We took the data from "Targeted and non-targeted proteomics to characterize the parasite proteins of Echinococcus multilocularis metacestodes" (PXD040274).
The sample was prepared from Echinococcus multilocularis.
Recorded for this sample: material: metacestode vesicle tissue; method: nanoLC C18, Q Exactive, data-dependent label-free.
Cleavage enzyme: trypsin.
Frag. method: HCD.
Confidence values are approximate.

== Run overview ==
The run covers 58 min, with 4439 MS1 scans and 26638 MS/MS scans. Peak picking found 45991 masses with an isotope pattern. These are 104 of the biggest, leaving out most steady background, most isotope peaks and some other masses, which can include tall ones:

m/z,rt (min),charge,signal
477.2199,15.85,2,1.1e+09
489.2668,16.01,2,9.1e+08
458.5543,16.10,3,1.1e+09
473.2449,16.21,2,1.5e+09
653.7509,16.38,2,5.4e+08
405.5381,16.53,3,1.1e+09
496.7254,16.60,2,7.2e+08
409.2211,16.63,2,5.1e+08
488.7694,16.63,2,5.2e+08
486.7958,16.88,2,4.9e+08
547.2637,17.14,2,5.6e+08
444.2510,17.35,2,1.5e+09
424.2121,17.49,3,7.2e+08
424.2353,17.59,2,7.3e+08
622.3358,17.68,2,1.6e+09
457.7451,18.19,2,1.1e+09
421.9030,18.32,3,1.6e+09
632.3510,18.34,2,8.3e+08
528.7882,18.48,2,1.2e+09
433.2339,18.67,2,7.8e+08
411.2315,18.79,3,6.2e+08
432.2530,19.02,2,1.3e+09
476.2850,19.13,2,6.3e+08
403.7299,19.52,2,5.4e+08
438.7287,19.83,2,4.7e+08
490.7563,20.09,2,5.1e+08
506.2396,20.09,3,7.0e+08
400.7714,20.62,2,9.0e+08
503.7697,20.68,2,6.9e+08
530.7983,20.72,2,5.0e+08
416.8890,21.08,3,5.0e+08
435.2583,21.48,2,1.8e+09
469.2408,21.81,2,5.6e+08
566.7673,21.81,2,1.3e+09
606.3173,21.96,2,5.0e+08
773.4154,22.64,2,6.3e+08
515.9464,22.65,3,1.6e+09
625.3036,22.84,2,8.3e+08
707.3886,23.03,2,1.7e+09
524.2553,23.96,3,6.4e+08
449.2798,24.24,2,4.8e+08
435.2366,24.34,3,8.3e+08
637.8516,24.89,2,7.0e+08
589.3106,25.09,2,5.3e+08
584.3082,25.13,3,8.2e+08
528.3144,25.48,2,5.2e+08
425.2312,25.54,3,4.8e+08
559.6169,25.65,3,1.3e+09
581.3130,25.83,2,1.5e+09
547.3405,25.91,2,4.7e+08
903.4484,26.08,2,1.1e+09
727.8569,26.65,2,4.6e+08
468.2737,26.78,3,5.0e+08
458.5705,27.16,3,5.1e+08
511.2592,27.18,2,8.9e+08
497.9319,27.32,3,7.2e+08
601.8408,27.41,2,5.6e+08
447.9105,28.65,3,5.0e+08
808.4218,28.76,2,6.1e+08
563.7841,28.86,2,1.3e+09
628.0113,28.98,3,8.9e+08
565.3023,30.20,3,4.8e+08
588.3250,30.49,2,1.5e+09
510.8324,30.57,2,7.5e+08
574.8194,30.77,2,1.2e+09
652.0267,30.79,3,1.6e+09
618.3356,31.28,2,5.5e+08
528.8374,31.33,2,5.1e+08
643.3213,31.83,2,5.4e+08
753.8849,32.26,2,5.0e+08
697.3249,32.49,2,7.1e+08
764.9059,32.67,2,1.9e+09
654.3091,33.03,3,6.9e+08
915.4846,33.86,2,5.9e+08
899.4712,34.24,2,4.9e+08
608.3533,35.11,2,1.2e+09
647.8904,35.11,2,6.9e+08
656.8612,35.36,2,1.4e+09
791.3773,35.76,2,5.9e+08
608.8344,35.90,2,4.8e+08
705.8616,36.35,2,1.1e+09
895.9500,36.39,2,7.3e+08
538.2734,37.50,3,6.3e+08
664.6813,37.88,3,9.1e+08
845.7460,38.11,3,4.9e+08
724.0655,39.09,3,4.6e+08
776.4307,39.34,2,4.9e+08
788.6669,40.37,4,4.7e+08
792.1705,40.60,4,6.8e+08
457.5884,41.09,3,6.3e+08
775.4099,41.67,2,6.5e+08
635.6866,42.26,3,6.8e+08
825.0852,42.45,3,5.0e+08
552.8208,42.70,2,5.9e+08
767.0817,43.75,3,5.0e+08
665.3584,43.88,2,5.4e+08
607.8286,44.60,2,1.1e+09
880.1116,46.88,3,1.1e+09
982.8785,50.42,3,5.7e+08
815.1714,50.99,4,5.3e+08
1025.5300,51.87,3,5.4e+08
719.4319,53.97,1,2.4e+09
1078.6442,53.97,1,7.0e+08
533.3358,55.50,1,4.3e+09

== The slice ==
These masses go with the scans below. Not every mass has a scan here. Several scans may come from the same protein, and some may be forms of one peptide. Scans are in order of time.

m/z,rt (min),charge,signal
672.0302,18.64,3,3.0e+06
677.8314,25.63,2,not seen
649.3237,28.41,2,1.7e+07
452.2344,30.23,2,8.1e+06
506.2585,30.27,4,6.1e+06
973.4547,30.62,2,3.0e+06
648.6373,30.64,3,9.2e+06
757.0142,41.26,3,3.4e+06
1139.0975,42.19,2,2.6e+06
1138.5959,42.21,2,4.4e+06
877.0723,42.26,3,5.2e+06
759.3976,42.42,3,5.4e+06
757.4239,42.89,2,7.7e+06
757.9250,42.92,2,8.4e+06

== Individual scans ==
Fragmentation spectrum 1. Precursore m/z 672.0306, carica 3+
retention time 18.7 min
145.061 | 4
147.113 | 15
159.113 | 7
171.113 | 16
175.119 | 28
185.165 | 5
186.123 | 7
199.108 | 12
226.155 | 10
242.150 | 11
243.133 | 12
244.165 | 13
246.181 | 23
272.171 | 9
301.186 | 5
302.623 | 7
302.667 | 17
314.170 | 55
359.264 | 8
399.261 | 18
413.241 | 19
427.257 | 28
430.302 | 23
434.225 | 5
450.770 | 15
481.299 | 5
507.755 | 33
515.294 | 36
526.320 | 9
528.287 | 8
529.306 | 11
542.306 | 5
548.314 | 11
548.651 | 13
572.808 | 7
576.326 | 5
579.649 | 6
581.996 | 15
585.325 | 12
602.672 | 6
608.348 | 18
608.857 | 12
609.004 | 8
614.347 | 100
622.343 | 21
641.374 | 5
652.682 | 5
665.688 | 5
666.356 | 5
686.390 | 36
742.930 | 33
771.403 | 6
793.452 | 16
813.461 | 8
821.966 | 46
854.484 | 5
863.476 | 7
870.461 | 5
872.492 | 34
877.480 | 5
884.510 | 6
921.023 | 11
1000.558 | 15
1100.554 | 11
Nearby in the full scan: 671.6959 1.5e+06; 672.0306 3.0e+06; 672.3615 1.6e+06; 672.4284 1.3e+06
Interpretation: GDPTGTIKVDESKRPVSAR picked at isotope +1 (prob. 99%)
Protein: Alpha tocopherol transfer protein (EmuJ_000758000, A0A068Y5G0)
What each peak is:
145.061 | 4 "a2+"
147.113 | 15 "?"
159.113 | 7 "?"
171.113 | 16 "?"
175.119 | 28 "y1+"
185.165 | 5 "?"
186.123 | 7 "?"
199.108 | 12 "?"
226.155 | 10 "?"
242.150 | 11 "?"
243.133 | 12 "?"
244.165 | 13 "?"
246.181 | 23 "?"
272.171 | 9 "?"
301.186 | 5 "?"
302.623 | 7 "?"
302.667 | 17 "?"
314.170 | 55 "?"
359.264 | 8 "?"
399.261 | 18 "?"
413.241 | 19 "?"
427.257 | 28 "?"
430.302 | 23 "?"
434.225 | 5 "?"
450.770 | 15 "y8++"
481.299 | 5 "?"
507.755 | 33 "?"
515.294 | 36 "y9++"
526.320 | 9 "?"
528.287 | 8 "?"
529.306 | 11 "y5+"
542.306 | 5 "?"
548.314 | 11 "?"
548.651 | 13 "?"
572.808 | 7 "y10++"
576.326 | 5 "?"
579.649 | 6 "?"
581.996 | 15 "y16+++"
585.325 | 12 "?"
602.672 | 6 "?"
608.348 | 18 "?"
608.857 | 12 "?"
609.004 | 8 "?"
614.347 | 100 "y17+++"
622.343 | 21 "y11++"
641.374 | 5 "?"
652.682 | 5 "?"
665.688 | 5 "p-H2O+++"
666.356 | 5 "?"
686.390 | 36 "y12++"
742.930 | 33 "y13++"
771.403 | 6 "?"
793.452 | 16 "y14++"
813.461 | 8 "y15-NH3++"
821.966 | 46 "y15++"
854.484 | 5 "?"
863.476 | 7 "y16-H2O++"
870.461 | 5 "?"
872.492 | 34 "y16++"
877.480 | 5 "?"
884.510 | 6 "?"
921.023 | 11 "y17++"
1000.558 | 15 "?"
1100.554 | 11 "?"

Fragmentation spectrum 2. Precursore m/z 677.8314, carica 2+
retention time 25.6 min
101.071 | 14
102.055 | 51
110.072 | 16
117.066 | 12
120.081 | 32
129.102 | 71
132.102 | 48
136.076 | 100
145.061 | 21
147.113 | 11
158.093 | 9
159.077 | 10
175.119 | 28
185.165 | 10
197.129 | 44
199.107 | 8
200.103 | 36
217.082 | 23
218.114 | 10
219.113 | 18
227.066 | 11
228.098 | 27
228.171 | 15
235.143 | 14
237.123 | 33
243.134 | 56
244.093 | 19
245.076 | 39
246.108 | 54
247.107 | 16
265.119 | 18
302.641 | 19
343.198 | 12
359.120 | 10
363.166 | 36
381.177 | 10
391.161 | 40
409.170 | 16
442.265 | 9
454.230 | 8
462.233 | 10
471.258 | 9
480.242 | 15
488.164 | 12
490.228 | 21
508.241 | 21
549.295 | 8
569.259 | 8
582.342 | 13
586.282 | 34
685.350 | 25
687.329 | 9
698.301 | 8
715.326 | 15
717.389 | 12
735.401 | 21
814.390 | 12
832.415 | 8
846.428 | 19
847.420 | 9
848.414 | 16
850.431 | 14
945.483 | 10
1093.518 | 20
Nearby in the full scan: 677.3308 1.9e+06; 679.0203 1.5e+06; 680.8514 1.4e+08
Interpretation: SGTYVKVDQDEI picked at isotope +1 (prob. 99%)
Protein: Alpha tocopherol transfer protein (EmuJ_000758000, A0A068Y5G0)
What each peak is:
101.071 | 14 "imm Q"
102.055 | 51 "imm E"
110.072 | 16 "?"
117.066 | 12 "a2+"
120.081 | 32 "?"
129.102 | 71 "?"
132.102 | 48 "y1+"
136.076 | 100 "imm Y"
145.061 | 21 "b2+"
147.113 | 11 "?"
158.093 | 9 "?"
159.077 | 10 "?"
175.119 | 28 "?"
185.165 | 10 "?"
197.129 | 44 "?"
199.107 | 8 "?"
200.103 | 36 "?"
217.082 | 23 "?"
218.114 | 10 "a3+"
219.113 | 18 "?"
227.066 | 11 "?"
228.098 | 27 "b3-H2O+"
228.171 | 15 "?"
235.143 | 14 "?"
237.123 | 33 "?"
243.134 | 56 "y2-H2O+"
244.093 | 19 "?"
245.076 | 39 "?"
246.108 | 54 "b3+"
247.107 | 16 "?"
265.119 | 18 "?"
302.641 | 19 "?"
343.198 | 12 "internal KVD"
359.120 | 10 "internal DQD"
363.166 | 36 "?"
381.177 | 10 "a4+"
391.161 | 40 "b4-H2O+"
409.170 | 16 "b4+"
442.265 | 9 "internal VKVD"
454.230 | 8 "?"
462.233 | 10 "?"
471.258 | 9 "internal KVDQ"
480.242 | 15 "a5+"
488.164 | 12 "internal DQDE"
490.228 | 21 "b5-H2O+"
508.241 | 21 "b5+"
549.295 | 8 "?"
569.259 | 8 "?"
582.342 | 13 "?"
586.282 | 34 "?"
685.350 | 25 "?"
687.329 | 9 "?"
698.301 | 8 "?"
715.326 | 15 "?"
717.389 | 12 "b7-H2O+"
735.401 | 21 "b7+"
814.390 | 12 "?"
832.415 | 8 "b8-H2O+"
846.428 | 19 "y7+"
847.420 | 9 "?"
848.414 | 16 "?"
850.431 | 14 "b8+"
945.483 | 10 "y8+"
1093.518 | 20 "b10+"

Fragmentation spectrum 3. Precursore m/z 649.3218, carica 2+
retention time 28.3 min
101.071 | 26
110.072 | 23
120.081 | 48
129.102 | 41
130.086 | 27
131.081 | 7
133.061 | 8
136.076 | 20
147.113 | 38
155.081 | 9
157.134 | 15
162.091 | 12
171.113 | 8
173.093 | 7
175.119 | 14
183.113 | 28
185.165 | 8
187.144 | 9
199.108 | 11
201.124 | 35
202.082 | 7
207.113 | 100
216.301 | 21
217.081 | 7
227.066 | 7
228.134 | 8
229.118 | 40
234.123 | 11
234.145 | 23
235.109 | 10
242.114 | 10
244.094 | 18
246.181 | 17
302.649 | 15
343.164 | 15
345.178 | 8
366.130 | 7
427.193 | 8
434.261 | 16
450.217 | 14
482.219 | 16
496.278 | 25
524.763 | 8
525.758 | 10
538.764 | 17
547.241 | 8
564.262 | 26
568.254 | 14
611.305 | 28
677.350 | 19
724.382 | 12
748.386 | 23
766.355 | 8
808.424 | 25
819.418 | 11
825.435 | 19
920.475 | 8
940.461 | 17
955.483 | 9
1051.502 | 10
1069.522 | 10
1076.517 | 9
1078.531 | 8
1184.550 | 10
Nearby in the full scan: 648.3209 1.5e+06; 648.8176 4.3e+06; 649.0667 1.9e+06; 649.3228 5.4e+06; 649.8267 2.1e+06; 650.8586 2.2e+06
Interpretation: LDNFC(+57.02)TLSTVK (prob. 90%)
Protein: Alpha tocopherol transfer protein (EmuJ_000758000, A0A068Y5G0)
What each peak is:
101.071 | 26 "?"
110.072 | 23 "?"
120.081 | 48 "imm F"
129.102 | 41 "y1-H2O+"
130.086 | 27 "y1-NH3+"
131.081 | 7 "?"
133.061 | 8 "?"
136.076 | 20 "?"
147.113 | 38 "y1+"
155.081 | 9 "?"
157.134 | 15 "?"
162.091 | 12 "?"
171.113 | 8 "?"
173.093 | 7 "?"
175.119 | 14 "?"
183.113 | 28 "?"
185.165 | 8 "?"
187.144 | 9 "?"
199.108 | 11 "?"
201.124 | 35 "a2+"
202.082 | 7 "?"
207.113 | 100 "?"
216.301 | 21 "?"
217.081 | 7 "?"
227.066 | 7 "?"
228.134 | 8 "?"
229.118 | 40 "b2+"
234.123 | 11 "?"
234.145 | 23 "?"
235.109 | 10 "?"
242.114 | 10 "?"
244.094 | 18 "?"
246.181 | 17 "y2+"
302.649 | 15 "?"
343.164 | 15 "b3+"
345.178 | 8 "?"
366.130 | 7 "?"
427.193 | 8 "?"
434.261 | 16 "y4+"
450.217 | 14 "?"
482.219 | 16 "?"
496.278 | 25 "?"
524.763 | 8 "?"
525.758 | 10 "?"
538.764 | 17 "?"
547.241 | 8 "?"
564.262 | 26 "?"
568.254 | 14 "?"
611.305 | 28 "?"
677.350 | 19 "?"
724.382 | 12 "?"
748.386 | 23 "?"
766.355 | 8 "?"
808.424 | 25 "y7+"
819.418 | 11 "?"
825.435 | 19 "?"
920.475 | 8 "?"
940.461 | 17 "?"
955.483 | 9 "y8+"
1051.502 | 10 "?"
1069.522 | 10 "y9+"
1076.517 | 9 "?"
1078.531 | 8 "?"
1184.550 | 10 "y10+"
Likely co-fragmented peptide: LDQDTIDSYVK/2 at m/z 648.82, with 496.278 [y4+], 611.305 [y5+], 724.382 [y6+], 825.435 [y7+], 940.461 [y8+]

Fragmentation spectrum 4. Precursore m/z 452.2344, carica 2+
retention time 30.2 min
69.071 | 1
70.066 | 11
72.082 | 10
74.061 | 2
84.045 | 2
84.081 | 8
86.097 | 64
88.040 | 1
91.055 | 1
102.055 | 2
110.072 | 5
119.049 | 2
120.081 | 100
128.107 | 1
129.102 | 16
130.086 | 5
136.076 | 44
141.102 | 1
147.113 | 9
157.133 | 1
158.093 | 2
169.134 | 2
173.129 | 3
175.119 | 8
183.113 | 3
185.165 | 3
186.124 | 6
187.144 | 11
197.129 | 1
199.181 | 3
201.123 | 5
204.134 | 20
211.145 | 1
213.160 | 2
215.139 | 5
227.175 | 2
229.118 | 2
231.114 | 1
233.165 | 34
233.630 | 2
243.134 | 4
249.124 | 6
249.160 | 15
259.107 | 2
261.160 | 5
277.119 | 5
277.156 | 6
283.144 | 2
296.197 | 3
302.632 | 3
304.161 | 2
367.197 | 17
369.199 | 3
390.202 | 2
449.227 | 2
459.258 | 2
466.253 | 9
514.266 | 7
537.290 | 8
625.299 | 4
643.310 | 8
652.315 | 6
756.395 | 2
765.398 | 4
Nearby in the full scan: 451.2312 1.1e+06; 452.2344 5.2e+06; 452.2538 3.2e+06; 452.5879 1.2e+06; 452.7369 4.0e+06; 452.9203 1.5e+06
Interpretation: FLEFYGK (prob. 99%)
Protein: Alpha tocopherol transfer protein (EmuJ_000758000, A0A068Y5G0)
What each peak is:
69.071 | 1 "?"
70.066 | 11 "?"
72.082 | 10 "?"
74.061 | 2 "?"
84.045 | 2 "imm E-H2O"
84.081 | 8 "imm K-NH3"
86.097 | 64 "imm L/I"
88.040 | 1 "?"
91.055 | 1 "?"
102.055 | 2 "imm E"
110.072 | 5 "?"
119.049 | 2 "?"
120.081 | 100 "imm F"
128.107 | 1 "?"
129.102 | 16 "y1-H2O+"
130.086 | 5 "y1-NH3+"
136.076 | 44 "imm Y"
141.102 | 1 "?"
147.113 | 9 "y1+"
157.133 | 1 "?"
158.093 | 2 "?"
169.134 | 2 "?"
173.129 | 3 "?"
175.119 | 8 "?"
183.113 | 3 "?"
185.165 | 3 "?"
186.124 | 6 "y2-H2O+"
187.144 | 11 "?"
197.129 | 1 "?"
199.181 | 3 "?"
201.123 | 5 "?"
204.134 | 20 "y2+"
211.145 | 1 "?"
213.160 | 2 "?"
215.139 | 5 "internal LE-CO"
227.175 | 2 "?"
229.118 | 2 "?"
231.114 | 1 "?"
233.165 | 34 "a2+"
233.630 | 2 "?"
243.134 | 4 "internal LE"
249.124 | 6 "y4-NH3++"
249.160 | 15 "?"
259.107 | 2 "internal EF-H2O"
261.160 | 5 "b2+"
277.119 | 5 "internal EF"
277.156 | 6 "?"
283.144 | 2 "?"
296.197 | 3 "?"
302.632 | 3 "?"
304.161 | 2 "?"
367.197 | 17 "y3+"
369.199 | 3 "?"
390.202 | 2 "b3+"
449.227 | 2 "?"
459.258 | 2 "?"
466.253 | 9 "?"
514.266 | 7 "y4+"
537.290 | 8 "?"
625.299 | 4 "y5-H2O+"
643.310 | 8 "y5+"
652.315 | 6 "?"
756.395 | 2 "y6+"
765.398 | 4 "?"
Likely co-fragmented peptide: YLVTIIDAPGHR/3 at m/z 452.25, with 175.119 [y1+], 277.156 [b2+], 369.199 [y3+], 466.253 [y4+], 537.290 [y5+], 652.315 [y6+], 765.398 [y7+]

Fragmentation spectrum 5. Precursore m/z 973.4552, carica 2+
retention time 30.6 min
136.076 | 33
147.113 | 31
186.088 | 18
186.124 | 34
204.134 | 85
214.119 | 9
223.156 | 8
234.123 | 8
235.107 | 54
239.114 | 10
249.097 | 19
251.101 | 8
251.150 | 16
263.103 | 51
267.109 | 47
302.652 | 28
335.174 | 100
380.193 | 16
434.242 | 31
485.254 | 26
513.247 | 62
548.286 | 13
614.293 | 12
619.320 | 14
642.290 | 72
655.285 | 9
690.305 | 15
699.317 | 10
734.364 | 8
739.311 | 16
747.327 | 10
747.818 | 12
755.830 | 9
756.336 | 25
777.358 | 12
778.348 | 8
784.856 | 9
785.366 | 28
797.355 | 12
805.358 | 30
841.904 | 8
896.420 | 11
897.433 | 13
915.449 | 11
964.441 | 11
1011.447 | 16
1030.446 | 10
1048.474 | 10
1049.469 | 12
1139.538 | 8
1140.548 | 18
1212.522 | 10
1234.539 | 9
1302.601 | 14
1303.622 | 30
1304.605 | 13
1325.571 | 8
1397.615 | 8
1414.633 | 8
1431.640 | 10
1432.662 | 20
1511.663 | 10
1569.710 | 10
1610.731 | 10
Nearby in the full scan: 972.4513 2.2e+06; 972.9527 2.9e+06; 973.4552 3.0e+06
Interpretation: DFLHEYKDYNANVMGK picked at isotope +2 (prob. 99%)
Protein: Alpha tocopherol transfer protein (EmuJ_000758000, A0A068Y5G0)
What each peak is:
136.076 | 33 "imm Y"
147.113 | 31 "y1+"
186.088 | 18 "internal NA"
186.124 | 34 "y2-H2O+"
204.134 | 85 "y2+"
214.119 | 9 "internal NV"
223.156 | 8 "internal LH-CO"
234.123 | 8 "?"
235.107 | 54 "a2+"
239.114 | 10 "internal HE-CO"
249.097 | 19 "internal HE-H2O"
251.101 | 8 "?"
251.150 | 16 "internal LH"
263.103 | 51 "b2+"
267.109 | 47 "internal HE"
302.652 | 28 "?"
335.174 | 100 "y3+"
380.193 | 16 "internal LHE"
434.242 | 31 "y4+"
485.254 | 26 "?"
513.247 | 62 "b4+"
548.286 | 13 "y5+"
614.293 | 12 "a5+"
619.320 | 14 "y6+"
642.290 | 72 "b5+"
655.285 | 9 "?"
690.305 | 15 "b11-NH3++"
699.317 | 10 "?"
734.364 | 8 "?"
739.311 | 16 "?"
747.327 | 10 "b12-NH3++"
747.818 | 12 "?"
755.830 | 9 "b12++"
756.336 | 25 "b12++ 13C"
777.358 | 12 "a6+"
778.348 | 8 "?"
784.856 | 9 "y13++"
785.366 | 28 "?"
797.355 | 12 "?"
805.358 | 30 "b6+"
841.904 | 8 "?"
896.420 | 11 "y8+"
897.433 | 13 "?"
915.449 | 11 "b7-H2O+"
964.441 | 11 "?"
1011.447 | 16 "y9+"
1030.446 | 10 "b8-H2O+"
1048.474 | 10 "b8+"
1049.469 | 12 "b8+ 13C"
1139.538 | 8 "y10+"
1140.548 | 18 "y10+ 13C"
1212.522 | 10 "?"
1234.539 | 9 "?"
1302.601 | 14 "y11+"
1303.622 | 30 "?"
1304.605 | 13 "?"
1325.571 | 8 "b10+"
1397.615 | 8 "?"
1414.633 | 8 "y12-NH3+"
1431.640 | 10 "y12+"
1432.662 | 20 "?"
1511.663 | 10 "?"
1569.710 | 10 "?"
1610.731 | 10 "?"

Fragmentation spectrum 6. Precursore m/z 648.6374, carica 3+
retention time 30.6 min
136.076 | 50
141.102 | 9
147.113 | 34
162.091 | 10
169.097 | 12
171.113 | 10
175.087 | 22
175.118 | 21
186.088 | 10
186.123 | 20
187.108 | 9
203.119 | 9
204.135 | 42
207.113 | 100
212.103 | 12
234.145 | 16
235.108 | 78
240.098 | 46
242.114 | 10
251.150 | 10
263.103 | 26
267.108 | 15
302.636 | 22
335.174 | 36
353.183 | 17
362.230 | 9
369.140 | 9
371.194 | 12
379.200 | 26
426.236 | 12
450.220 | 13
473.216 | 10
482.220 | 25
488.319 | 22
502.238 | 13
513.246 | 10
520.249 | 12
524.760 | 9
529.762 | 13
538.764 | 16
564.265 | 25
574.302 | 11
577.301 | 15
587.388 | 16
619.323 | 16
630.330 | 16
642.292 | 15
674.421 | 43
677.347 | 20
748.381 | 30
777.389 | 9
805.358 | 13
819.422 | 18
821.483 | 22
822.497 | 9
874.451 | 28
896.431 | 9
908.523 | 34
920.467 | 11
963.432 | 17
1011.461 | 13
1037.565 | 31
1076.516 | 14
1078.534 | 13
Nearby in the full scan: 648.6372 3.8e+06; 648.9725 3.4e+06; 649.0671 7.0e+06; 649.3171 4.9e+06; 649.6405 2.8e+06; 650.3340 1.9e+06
Interpretation: DFLHEYKDYNANVMGK (prob. 99%)
Protein: Alpha tocopherol transfer protein (EmuJ_000758000, A0A068Y5G0)
What each peak is:
136.076 | 50 "imm Y"
141.102 | 9 "?"
147.113 | 34 "y1+"
162.091 | 10 "?"
169.097 | 12 "?"
171.113 | 10 "?"
175.087 | 22 "?"
175.118 | 21 "?"
186.088 | 10 "?"
186.123 | 20 "y2-H2O+"
187.108 | 9 "y2-NH3+"
203.119 | 9 "?"
204.135 | 42 "y2+"
207.113 | 100 "?"
212.103 | 12 "?"
234.145 | 16 "?"
235.108 | 78 "a2+"
240.098 | 46 "?"
242.114 | 10 "?"
251.150 | 10 "?"
263.103 | 26 "b2+"
267.108 | 15 "?"
302.636 | 22 "?"
335.174 | 36 "y3+"
353.183 | 17 "?"
362.230 | 9 "?"
369.140 | 9 "?"
371.194 | 12 "?"
379.200 | 26 "?"
426.236 | 12 "?"
450.220 | 13 "?"
473.216 | 10 "?"
482.220 | 25 "?"
488.319 | 22 "?"
502.238 | 13 "?"
513.246 | 10 "b4+"
520.249 | 12 "?"
524.760 | 9 "?"
529.762 | 13 "?"
538.764 | 16 "?"
564.265 | 25 "?"
574.302 | 11 "?"
577.301 | 15 "?"
587.388 | 16 "?"
619.323 | 16 "y6+"
630.330 | 16 "?"
642.292 | 15 "b5+"
674.421 | 43 "?"
677.347 | 20 "?"
748.381 | 30 "?"
777.389 | 9 "?"
805.358 | 13 "b6+"
819.422 | 18 "?"
821.483 | 22 "?"
822.497 | 9 "?"
874.451 | 28 "?"
896.431 | 9 "y8+"
908.523 | 34 "?"
920.467 | 11 "?"
963.432 | 17 "?"
1011.461 | 13 "y9+"
1037.565 | 31 "?"
1076.516 | 14 "?"
1078.534 | 13 "?"

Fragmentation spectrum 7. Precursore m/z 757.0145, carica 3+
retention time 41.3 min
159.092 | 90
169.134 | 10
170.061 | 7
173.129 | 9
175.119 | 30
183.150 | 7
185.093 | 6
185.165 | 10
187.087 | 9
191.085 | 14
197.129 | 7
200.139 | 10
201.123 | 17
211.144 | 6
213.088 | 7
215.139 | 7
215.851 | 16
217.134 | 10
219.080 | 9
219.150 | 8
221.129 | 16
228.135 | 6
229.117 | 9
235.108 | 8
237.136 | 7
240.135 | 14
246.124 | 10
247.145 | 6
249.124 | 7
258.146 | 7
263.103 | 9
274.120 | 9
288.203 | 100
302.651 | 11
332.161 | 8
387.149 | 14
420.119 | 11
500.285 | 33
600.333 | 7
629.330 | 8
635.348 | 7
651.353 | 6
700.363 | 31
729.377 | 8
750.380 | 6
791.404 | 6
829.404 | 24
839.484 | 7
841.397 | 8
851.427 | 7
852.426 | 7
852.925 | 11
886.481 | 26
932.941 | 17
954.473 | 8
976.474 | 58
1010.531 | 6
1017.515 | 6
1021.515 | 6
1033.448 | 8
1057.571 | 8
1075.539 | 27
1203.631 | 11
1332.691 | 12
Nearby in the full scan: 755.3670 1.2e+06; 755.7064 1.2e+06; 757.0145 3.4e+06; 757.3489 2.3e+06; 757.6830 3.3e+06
Interpretation: MSWC(+57.02)GSDIEKVFEAEPDLR (prob. 99%)
Protein: Alpha tocopherol transfer protein (EmuJ_000758000, A0A068Y5G0)
What each peak is:
159.092 | 90 "imm W"
169.134 | 10 "?"
170.061 | 7 "?"
173.129 | 9 "?"
175.119 | 30 "y1+"
183.150 | 7 "?"
185.093 | 6 "internal PD-CO"
185.165 | 10 "?"
187.087 | 9 "?"
191.085 | 14 "a2+"
197.129 | 7 "?"
200.139 | 10 "?"
201.123 | 17 "internal DI-CO"
211.144 | 6 "?"
213.088 | 7 "internal PD"
215.139 | 7 "?"
215.851 | 16 "?"
217.134 | 10 "?"
219.080 | 9 "b2+"
219.150 | 8 "internal VF-CO"
221.129 | 16 "?"
228.135 | 6 "?"
229.117 | 9 "internal DI"
235.108 | 8 "?"
237.136 | 7 "?"
240.135 | 14 "internal EK-H2O"
246.124 | 10 "internal SW-CO"
247.145 | 6 "internal VF"
249.124 | 7 "?"
258.146 | 7 "internal EK"
263.103 | 9 "?"
274.120 | 9 "internal SW"
288.203 | 100 "y2+"
302.651 | 11 "?"
332.161 | 8 "?"
387.149 | 14 "b3-H2O+"
420.119 | 11 "internal C(+57.02)GSD"
500.285 | 33 "y4+"
600.333 | 7 "?"
629.330 | 8 "y5+"
635.348 | 7 "?"
651.353 | 6 "?"
700.363 | 31 "y6+"
729.377 | 8 "?"
750.380 | 6 "?"
791.404 | 6 "?"
829.404 | 24 "y7+"
839.484 | 7 "?"
841.397 | 8 "?"
851.427 | 7 "?"
852.426 | 7 "?"
852.925 | 11 "y15++"
886.481 | 26 "?"
932.941 | 17 "y16++"
954.473 | 8 "?"
976.474 | 58 "y8+"
1010.531 | 6 "?"
1017.515 | 6 "?"
1021.515 | 6 "?"
1033.448 | 8 "?"
1057.571 | 8 "?"
1075.539 | 27 "y9+"
1203.631 | 11 "y10+"
1332.691 | 12 "y11+"

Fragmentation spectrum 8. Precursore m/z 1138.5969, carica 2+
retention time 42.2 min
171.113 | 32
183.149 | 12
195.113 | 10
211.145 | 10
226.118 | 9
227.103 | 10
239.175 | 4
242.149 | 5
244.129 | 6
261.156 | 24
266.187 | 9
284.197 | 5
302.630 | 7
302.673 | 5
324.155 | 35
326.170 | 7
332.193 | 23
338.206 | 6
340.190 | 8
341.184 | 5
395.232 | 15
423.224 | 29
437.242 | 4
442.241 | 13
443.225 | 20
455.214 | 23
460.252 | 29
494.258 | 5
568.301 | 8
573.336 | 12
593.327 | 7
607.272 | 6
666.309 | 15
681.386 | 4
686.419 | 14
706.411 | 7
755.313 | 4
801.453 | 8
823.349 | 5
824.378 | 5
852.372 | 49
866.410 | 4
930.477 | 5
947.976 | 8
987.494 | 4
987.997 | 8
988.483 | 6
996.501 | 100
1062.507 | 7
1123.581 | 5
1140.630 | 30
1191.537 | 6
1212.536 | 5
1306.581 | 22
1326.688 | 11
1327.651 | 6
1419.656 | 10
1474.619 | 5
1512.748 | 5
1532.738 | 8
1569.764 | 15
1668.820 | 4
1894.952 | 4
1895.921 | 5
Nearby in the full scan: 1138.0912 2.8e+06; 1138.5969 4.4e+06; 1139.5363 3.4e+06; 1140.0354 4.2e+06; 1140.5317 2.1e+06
Interpretation: AVLPPEVGGEGEPLEDLIQANK picked at isotope +1 (prob. 99%)
Protein: Alpha tocopherol transfer protein (EmuJ_000758000, A0A068Y5G0)
What each peak is:
171.113 | 32 "b2+"
183.149 | 12 "internal LP-CO"
195.113 | 10 "internal PP"
211.145 | 10 "internal LP"
226.118 | 9 "?"
227.103 | 10 "internal PE"
239.175 | 4 "?"
242.149 | 5 "internal IQ"
244.129 | 6 "y2-NH3+"
261.156 | 24 "y2+"
266.187 | 9 "b3-H2O+"
284.197 | 5 "b3+"
302.630 | 7 "?"
302.673 | 5 "?"
324.155 | 35 "internal PPE"
326.170 | 7 "internal PEV"
332.193 | 23 "y3+"
338.206 | 6 "?"
340.190 | 8 "?"
341.184 | 5 "?"
395.232 | 15 "?"
423.224 | 29 "internal PPEV"
437.242 | 4 "internal LPPE"
442.241 | 13 "y4-H2O+"
443.225 | 20 "y4-NH3+"
455.214 | 23 "internal PLED"
460.252 | 29 "y4+"
494.258 | 5 "?"
568.301 | 8 "internal PLEDL"
573.336 | 12 "y5+"
593.327 | 7 "?"
607.272 | 6 "?"
666.309 | 15 "?"
681.386 | 4 "internal PLEDLI"
686.419 | 14 "y6+"
706.411 | 7 "b7+"
755.313 | 4 "?"
801.453 | 8 "y7+"
823.349 | 5 "?"
824.378 | 5 "?"
852.372 | 49 "?"
866.410 | 4 "?"
930.477 | 5 "y8+"
947.976 | 8 "y18++"
987.494 | 4 "y19-H2O++"
987.997 | 8 "y19-NH3++"
988.483 | 6 "?"
996.501 | 100 "y19++"
1062.507 | 7 "?"
1123.581 | 5 "?"
1140.630 | 30 "y10+"
1191.537 | 6 "?"
1212.536 | 5 "?"
1306.581 | 22 "?"
1326.688 | 11 "y12+"
1327.651 | 6 "?"
1419.656 | 10 "?"
1474.619 | 5 "?"
1512.748 | 5 "y14+"
1532.738 | 8 "?"
1569.764 | 15 "y15+"
1668.820 | 4 "?"
1894.952 | 4 "y18+"
1895.921 | 5 "?"

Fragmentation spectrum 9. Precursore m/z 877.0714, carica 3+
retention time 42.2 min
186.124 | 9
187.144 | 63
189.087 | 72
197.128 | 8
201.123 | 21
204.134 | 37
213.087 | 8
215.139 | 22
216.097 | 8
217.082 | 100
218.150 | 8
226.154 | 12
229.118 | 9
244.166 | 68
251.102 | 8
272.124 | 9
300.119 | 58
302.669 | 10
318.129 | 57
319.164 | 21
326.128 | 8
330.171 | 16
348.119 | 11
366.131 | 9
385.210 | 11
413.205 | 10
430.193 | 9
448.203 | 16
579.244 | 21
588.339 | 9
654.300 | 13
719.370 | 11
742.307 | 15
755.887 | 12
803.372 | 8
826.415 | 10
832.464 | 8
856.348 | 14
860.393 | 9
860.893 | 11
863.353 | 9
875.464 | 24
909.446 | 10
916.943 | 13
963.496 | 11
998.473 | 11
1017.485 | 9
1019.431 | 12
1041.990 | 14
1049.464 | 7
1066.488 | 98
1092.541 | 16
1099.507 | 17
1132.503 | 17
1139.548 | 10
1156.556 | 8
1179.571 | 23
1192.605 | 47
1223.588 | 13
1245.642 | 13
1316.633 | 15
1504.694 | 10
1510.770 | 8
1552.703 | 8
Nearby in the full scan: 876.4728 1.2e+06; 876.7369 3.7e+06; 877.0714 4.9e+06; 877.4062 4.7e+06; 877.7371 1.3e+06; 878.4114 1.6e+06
Interpretation: SETLDSYLNTGMHLPLNYMEDGK picked at isotope +1 (prob. 99%)
Protein: Alpha tocopherol transfer protein (EmuJ_000758000, A0A068Y5G0)
What each peak is:
186.124 | 9 "y2-H2O+"
187.144 | 63 "internal TL-CO"
189.087 | 72 "a2+"
197.128 | 8 "internal TL-H2O"
201.123 | 21 "internal LD-CO"
204.134 | 37 "y2+"
213.087 | 8 "?"
215.139 | 22 "internal TL"
216.097 | 8 "internal NT"
217.082 | 100 "b2+"
218.150 | 8 "?"
226.154 | 12 "?"
229.118 | 9 "internal LD"
244.166 | 68 "?"
251.102 | 8 "internal SY"
272.124 | 9 "?"
300.119 | 58 "b3-H2O+"
302.669 | 10 "?"
318.129 | 57 "b3+"
319.164 | 21 "y3+"
326.128 | 8 "internal GMH"
330.171 | 16 "?"
348.119 | 11 "internal DSY-H2O"
366.131 | 9 "internal DSY"
385.210 | 11 "?"
413.205 | 10 "b4-H2O+"
430.193 | 9 "y4-H2O+"
448.203 | 16 "y4+"
579.244 | 21 "y5+"
588.339 | 9 "?"
654.300 | 13 "?"
719.370 | 11 "?"
742.307 | 15 "y6+"
755.887 | 12 "?"
803.372 | 8 "y14++"
826.415 | 10 "?"
832.464 | 8 "?"
856.348 | 14 "y7+"
860.393 | 9 "y15++"
860.893 | 11 "y15++ 13C"
863.353 | 9 "?"
875.464 | 24 "?"
909.446 | 10 "?"
916.943 | 13 "y16++"
963.496 | 11 "?"
998.473 | 11 "y17++"
1017.485 | 9 "?"
1019.431 | 12 "?"
1041.990 | 14 "y18++"
1049.464 | 7 "y9-NH3+"
1066.488 | 98 "y9+"
1092.541 | 16 "?"
1099.507 | 17 "y19++"
1132.503 | 17 "?"
1139.548 | 10 "?"
1156.556 | 8 "?"
1179.571 | 23 "y10+"
1192.605 | 47 "?"
1223.588 | 13 "?"
1245.642 | 13 "?"
1316.633 | 15 "y11+"
1504.694 | 10 "y13+"
1510.770 | 8 "?"
1552.703 | 8 "?"

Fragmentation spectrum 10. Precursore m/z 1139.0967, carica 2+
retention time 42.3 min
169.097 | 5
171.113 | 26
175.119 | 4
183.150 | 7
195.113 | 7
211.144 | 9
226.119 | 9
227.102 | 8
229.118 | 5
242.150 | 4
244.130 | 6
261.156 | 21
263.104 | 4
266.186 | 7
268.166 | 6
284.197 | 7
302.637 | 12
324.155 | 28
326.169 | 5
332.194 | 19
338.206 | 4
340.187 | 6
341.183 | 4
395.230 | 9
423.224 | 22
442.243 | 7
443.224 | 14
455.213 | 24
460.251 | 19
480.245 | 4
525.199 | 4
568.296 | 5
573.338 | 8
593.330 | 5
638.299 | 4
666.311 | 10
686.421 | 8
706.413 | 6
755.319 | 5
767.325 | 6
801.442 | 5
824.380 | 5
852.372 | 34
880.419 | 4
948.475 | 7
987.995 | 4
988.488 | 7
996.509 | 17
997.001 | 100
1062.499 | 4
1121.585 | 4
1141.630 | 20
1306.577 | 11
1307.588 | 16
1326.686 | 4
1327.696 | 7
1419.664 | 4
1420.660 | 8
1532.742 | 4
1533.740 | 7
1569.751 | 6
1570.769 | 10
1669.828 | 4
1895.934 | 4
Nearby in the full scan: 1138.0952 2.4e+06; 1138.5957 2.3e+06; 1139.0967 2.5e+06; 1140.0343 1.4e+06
Interpretation: AVLPPEVGGEGEPLEDLIQANK picked at isotope +2 (prob. 90%)
Protein: Alpha tocopherol transfer protein (EmuJ_000758000, A0A068Y5G0)
What each peak is:
169.097 | 5 "?"
171.113 | 26 "b2+"
175.119 | 4 "?"
183.150 | 7 "?"
195.113 | 7 "?"
211.144 | 9 "?"
226.119 | 9 "?"
227.102 | 8 "?"
229.118 | 5 "?"
242.150 | 4 "?"
244.130 | 6 "y2-NH3+"
261.156 | 21 "y2+"
263.104 | 4 "?"
266.186 | 7 "b3-H2O+"
268.166 | 6 "?"
284.197 | 7 "b3+"
302.637 | 12 "?"
324.155 | 28 "internal PPE"
326.169 | 5 "internal PEV"
332.194 | 19 "y3+"
338.206 | 4 "?"
340.187 | 6 "internal EPL"
341.183 | 4 "?"
395.230 | 9 "?"
423.224 | 22 "internal PPEV"
442.243 | 7 "y4-H2O+"
443.224 | 14 "y4-NH3+"
455.213 | 24 "internal PLED"
460.251 | 19 "y4+"
480.245 | 4 "internal PPEVG"
525.199 | 4 "?"
568.296 | 5 "internal PLEDL"
573.338 | 8 "y5+"
593.330 | 5 "?"
638.299 | 4 "?"
666.311 | 10 "?"
686.421 | 8 "y6+"
706.413 | 6 "b7+"
755.319 | 5 "?"
767.325 | 6 "?"
801.442 | 5 "y7+"
824.380 | 5 "?"
852.372 | 34 "?"
880.419 | 4 "?"
948.475 | 7 "?"
987.995 | 4 "y19-NH3++"
988.488 | 7 "y19-NH3++ 13C"
996.509 | 17 "y19++"
997.001 | 100 "?"
1062.499 | 4 "?"
1121.585 | 4 "?"
1141.630 | 20 "?"
1306.577 | 11 "?"
1307.588 | 16 "?"
1326.686 | 4 "y12+"
1327.696 | 7 "b14-H2O+"
1419.664 | 4 "?"
1420.660 | 8 "?"
1532.742 | 4 "?"
1533.740 | 7 "?"
1569.751 | 6 "?"
1570.769 | 10 "?"
1669.828 | 4 "?"
1895.934 | 4 "?"

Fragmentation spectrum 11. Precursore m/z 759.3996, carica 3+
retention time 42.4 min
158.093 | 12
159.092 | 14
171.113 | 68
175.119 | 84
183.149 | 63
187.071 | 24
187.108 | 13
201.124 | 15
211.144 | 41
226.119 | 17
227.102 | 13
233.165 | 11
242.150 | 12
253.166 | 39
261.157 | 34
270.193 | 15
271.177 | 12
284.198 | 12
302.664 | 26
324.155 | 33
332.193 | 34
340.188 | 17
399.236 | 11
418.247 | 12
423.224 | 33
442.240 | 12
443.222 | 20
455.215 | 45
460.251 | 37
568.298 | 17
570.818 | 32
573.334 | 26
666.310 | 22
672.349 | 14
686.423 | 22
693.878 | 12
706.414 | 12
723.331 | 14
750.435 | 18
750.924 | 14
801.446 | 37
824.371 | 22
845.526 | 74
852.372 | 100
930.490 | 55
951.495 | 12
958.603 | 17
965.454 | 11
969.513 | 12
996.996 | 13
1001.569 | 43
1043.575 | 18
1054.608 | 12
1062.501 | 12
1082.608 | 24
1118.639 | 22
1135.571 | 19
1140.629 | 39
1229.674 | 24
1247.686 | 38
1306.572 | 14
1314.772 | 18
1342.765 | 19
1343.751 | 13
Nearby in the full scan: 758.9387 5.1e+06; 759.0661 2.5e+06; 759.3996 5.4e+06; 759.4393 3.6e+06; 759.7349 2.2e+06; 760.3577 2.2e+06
Interpretation: AVLPPEVGGEGEPLEDLIQANK picked at isotope +1 (prob. 99%)
Protein: Alpha tocopherol transfer protein (EmuJ_000758000, A0A068Y5G0)
What each peak is:
158.093 | 12 "?"
159.092 | 14 "?"
171.113 | 68 "b2+"
175.119 | 84 "?"
183.149 | 63 "?"
187.071 | 24 "?"
187.108 | 13 "?"
201.124 | 15 "?"
211.144 | 41 "?"
226.119 | 17 "?"
227.102 | 13 "?"
233.165 | 11 "?"
242.150 | 12 "?"
253.166 | 39 "?"
261.157 | 34 "y2+"
270.193 | 15 "?"
271.177 | 12 "?"
284.198 | 12 "b3+"
302.664 | 26 "?"
324.155 | 33 "internal PPE"
332.193 | 34 "y3+"
340.188 | 17 "internal EPL"
399.236 | 11 "?"
418.247 | 12 "?"
423.224 | 33 "internal PPEV"
442.240 | 12 "y4-H2O+"
443.222 | 20 "y4-NH3+"
455.215 | 45 "internal PLED"
460.251 | 37 "y4+"
568.298 | 17 "internal PLEDL"
570.818 | 32 "y10++"
573.334 | 26 "y5+"
666.310 | 22 "?"
672.349 | 14 "?"
686.423 | 22 "y6+"
693.878 | 12 "?"
706.414 | 12 "b7+"
723.331 | 14 "?"
750.435 | 18 "?"
750.924 | 14 "?"
801.446 | 37 "y7+"
824.371 | 22 "?"
845.526 | 74 "?"
852.372 | 100 "?"
930.490 | 55 "y8+"
951.495 | 12 "?"
958.603 | 17 "?"
965.454 | 11 "?"
969.513 | 12 "?"
996.996 | 13 "?"
1001.569 | 43 "?"
1043.575 | 18 "y9+"
1054.608 | 12 "?"
1062.501 | 12 "?"
1082.608 | 24 "?"
1118.639 | 22 "?"
1135.571 | 19 "b12+"
1140.629 | 39 "y10+"
1229.674 | 24 "?"
1247.686 | 38 "?"
1306.572 | 14 "?"
1314.772 | 18 "?"
1342.765 | 19 "?"
1343.751 | 13 "?"

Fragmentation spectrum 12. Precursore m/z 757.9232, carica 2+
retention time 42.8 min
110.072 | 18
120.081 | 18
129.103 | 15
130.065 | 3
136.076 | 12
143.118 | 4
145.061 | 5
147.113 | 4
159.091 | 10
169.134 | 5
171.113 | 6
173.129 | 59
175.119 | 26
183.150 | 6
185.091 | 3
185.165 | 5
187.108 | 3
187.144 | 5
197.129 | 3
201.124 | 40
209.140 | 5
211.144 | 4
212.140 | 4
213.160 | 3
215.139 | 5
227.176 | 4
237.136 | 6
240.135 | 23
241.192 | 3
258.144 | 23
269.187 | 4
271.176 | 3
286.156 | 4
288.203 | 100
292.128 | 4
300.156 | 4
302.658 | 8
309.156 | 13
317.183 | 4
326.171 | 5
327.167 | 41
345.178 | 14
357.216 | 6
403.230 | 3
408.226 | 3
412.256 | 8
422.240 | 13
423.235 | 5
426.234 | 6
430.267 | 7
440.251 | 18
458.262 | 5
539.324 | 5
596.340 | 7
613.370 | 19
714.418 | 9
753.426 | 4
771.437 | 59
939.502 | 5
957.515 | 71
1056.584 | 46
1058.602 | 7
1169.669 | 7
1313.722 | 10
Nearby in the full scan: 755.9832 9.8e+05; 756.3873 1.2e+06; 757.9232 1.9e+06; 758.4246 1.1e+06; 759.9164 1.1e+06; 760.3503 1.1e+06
Interpretation: SIGSIVWGTPLDLR picked at isotope +1 (prob. 99%)
Protein: Alpha tocopherol transfer protein (EmuJ_000758000, A0A068Y5G0)
What each peak is:
110.072 | 18 "?"
120.081 | 18 "?"
129.103 | 15 "?"
130.065 | 3 "?"
136.076 | 12 "?"
143.118 | 4 "internal IG-CO"
145.061 | 5 "internal GS"
147.113 | 4 "?"
159.091 | 10 "imm W"
169.134 | 5 "?"
171.113 | 6 "internal IG"
173.129 | 59 "a2+"
175.119 | 26 "y1+"
183.150 | 6 "internal PL-CO"
185.091 | 3 "?"
185.165 | 5 "internal IV-CO"
187.108 | 3 "?"
187.144 | 5 "?"
197.129 | 3 "?"
201.124 | 40 "b2+"
209.140 | 5 "?"
211.144 | 4 "internal PL"
212.140 | 4 "?"
213.160 | 3 "internal IV"
215.139 | 5 "?"
227.176 | 4 "?"
237.136 | 6 "?"
240.135 | 23 "b3-H2O+"
241.192 | 3 "?"
258.144 | 23 "b3+"
269.187 | 4 "?"
271.176 | 3 "y2-NH3+"
286.156 | 4 "internal VW"
288.203 | 100 "y2+"
292.128 | 4 "?"
300.156 | 4 "?"
302.658 | 8 "?"
309.156 | 13 "?"
317.183 | 4 "a4+"
326.171 | 5 "internal PLD"
327.167 | 41 "b4-H2O+"
345.178 | 14 "b4+"
357.216 | 6 "internal GSIV"
403.230 | 3 "y3+"
408.226 | 3 "?"
412.256 | 8 "?"
422.240 | 13 "?"
423.235 | 5 "?"
426.234 | 6 "?"
430.267 | 7 "a5+"
440.251 | 18 "b5-H2O+"
458.262 | 5 "b5+"
539.324 | 5 "b6-H2O+"
596.340 | 7 "y5-NH3+"
613.370 | 19 "y5+"
714.418 | 9 "y6+"
753.426 | 4 "y7-H2O+"
771.437 | 59 "y7+"
939.502 | 5 "y8-H2O+"
957.515 | 71 "y8+"
1056.584 | 46 "y9+"
1058.602 | 7 "?"
1169.669 | 7 "y10+"
1313.722 | 10 "y12+"

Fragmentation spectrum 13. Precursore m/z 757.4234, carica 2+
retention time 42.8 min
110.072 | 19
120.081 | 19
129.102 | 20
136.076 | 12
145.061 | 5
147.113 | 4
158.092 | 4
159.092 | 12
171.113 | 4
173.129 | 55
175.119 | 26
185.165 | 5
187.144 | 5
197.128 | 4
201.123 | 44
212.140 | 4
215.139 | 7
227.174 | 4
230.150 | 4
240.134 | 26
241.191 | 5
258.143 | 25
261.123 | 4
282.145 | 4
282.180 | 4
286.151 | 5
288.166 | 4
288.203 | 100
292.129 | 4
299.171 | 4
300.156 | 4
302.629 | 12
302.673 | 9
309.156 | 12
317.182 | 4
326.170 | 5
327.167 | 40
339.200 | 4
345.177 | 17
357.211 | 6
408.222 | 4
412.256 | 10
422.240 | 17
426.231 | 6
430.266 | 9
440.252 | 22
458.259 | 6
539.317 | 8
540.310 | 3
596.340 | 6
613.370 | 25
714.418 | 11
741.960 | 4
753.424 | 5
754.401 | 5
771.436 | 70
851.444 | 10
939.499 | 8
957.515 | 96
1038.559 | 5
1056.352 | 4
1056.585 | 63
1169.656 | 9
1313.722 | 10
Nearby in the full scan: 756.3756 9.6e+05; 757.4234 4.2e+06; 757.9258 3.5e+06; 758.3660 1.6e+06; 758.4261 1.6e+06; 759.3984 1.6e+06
Interpretation: SIGSIVWGTPLDLR (prob. 99%)
Protein: Alpha tocopherol transfer protein (EmuJ_000758000, A0A068Y5G0)
What each peak is:
110.072 | 19 "?"
120.081 | 19 "?"
129.102 | 20 "?"
136.076 | 12 "?"
145.061 | 5 "internal GS"
147.113 | 4 "?"
158.092 | 4 "y1-NH3+"
159.092 | 12 "imm W"
171.113 | 4 "internal IG"
173.129 | 55 "a2+"
175.119 | 26 "y1+"
185.165 | 5 "?"
187.144 | 5 "?"
197.128 | 4 "?"
201.123 | 44 "b2+"
212.140 | 4 "?"
215.139 | 7 "?"
227.174 | 4 "?"
230.150 | 4 "a3+"
240.134 | 26 "b3-H2O+"
241.191 | 5 "?"
258.143 | 25 "b3+"
261.123 | 4 "?"
282.145 | 4 "?"
282.180 | 4 "?"
286.151 | 5 "?"
288.166 | 4 "?"
288.203 | 100 "y2+"
292.129 | 4 "?"
299.171 | 4 "?"
300.156 | 4 "?"
302.629 | 12 "?"
302.673 | 9 "?"
309.156 | 12 "?"
317.182 | 4 "a4+"
326.170 | 5 "internal PLD"
327.167 | 40 "b4-H2O+"
339.200 | 4 "?"
345.177 | 17 "b4+"
357.211 | 6 "internal GSIV"
408.222 | 4 "?"
412.256 | 10 "?"
422.240 | 17 "?"
426.231 | 6 "?"
430.266 | 9 "a5+"
440.252 | 22 "b5-H2O+"
458.259 | 6 "b5+"
539.317 | 8 "b6-H2O+"
540.310 | 3 "?"
596.340 | 6 "y5-NH3+"
613.370 | 25 "y5+"
714.418 | 11 "y6+"
741.960 | 4 "?"
753.424 | 5 "y7-H2O+"
754.401 | 5 "?"
771.436 | 70 "y7+"
851.444 | 10 "?"
939.499 | 8 "y8-H2O+"
957.515 | 96 "y8+"
1038.559 | 5 "?"
1056.352 | 4 "?"
1056.585 | 63 "y9+"
1169.656 | 9 "?"
1313.722 | 10 "y12+"

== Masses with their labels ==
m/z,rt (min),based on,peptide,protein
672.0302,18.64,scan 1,GDPTGTIKVDESKRPVSAR picked at isotope +1,Alpha tocopherol transfer protein (A0A068Y5G0)
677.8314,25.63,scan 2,SGTYVKVDQDEI picked at isotope +1,Alpha tocopherol transfer protein (A0A068Y5G0)
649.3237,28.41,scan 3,LDNFC(+57.02)TLSTVK,Alpha tocopherol transfer protein (A0A068Y5G0)
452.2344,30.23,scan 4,FLEFYGK,Alpha tocopherol transfer protein (A0A068Y5G0)
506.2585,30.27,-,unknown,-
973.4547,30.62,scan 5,DFLHEYKDYNANVMGK picked at isotope +2,Alpha tocopherol transfer protein (A0A068Y5G0)
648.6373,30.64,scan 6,DFLHEYKDYNANVMGK,Alpha tocopherol transfer protein (A0A068Y5G0)
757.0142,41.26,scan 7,MSWC(+57.02)GSDIEKVFEAEPDLR,Alpha tocopherol transfer protein (A0A068Y5G0)
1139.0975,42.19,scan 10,AVLPPEVGGEGEPLEDLIQANK picked at isotope +2,Alpha tocopherol transfer protein (A0A068Y5G0)
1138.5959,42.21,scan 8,AVLPPEVGGEGEPLEDLIQANK picked at isotope +1,Alpha tocopherol transfer protein (A0A068Y5G0)
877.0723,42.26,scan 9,SETLDSYLNTGMHLPLNYMEDGK picked at isotope +1,Alpha tocopherol transfer protein (A0A068Y5G0)
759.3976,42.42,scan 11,AVLPPEVGGEGEPLEDLIQANK picked at isotope +1,Alpha tocopherol transfer protein (A0A068Y5G0)
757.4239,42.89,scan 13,SIGSIVWGTPLDLR,Alpha tocopherol transfer protein (A0A068Y5G0)
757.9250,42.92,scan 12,SIGSIVWGTPLDLR picked at isotope +1,Alpha tocopherol transfer protein (A0A068Y5G0)

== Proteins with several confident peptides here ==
- Scans 1, 2, 3, 4, 5, 6, 7, 8, 9, 10, 11, 12 and 13: 9 peptides of Alpha tocopherol transfer protein (EmuJ_000758000, A0A068Y5G0). These scans cover residues 70-117, 226-266 and 269-322 of its 322 residues.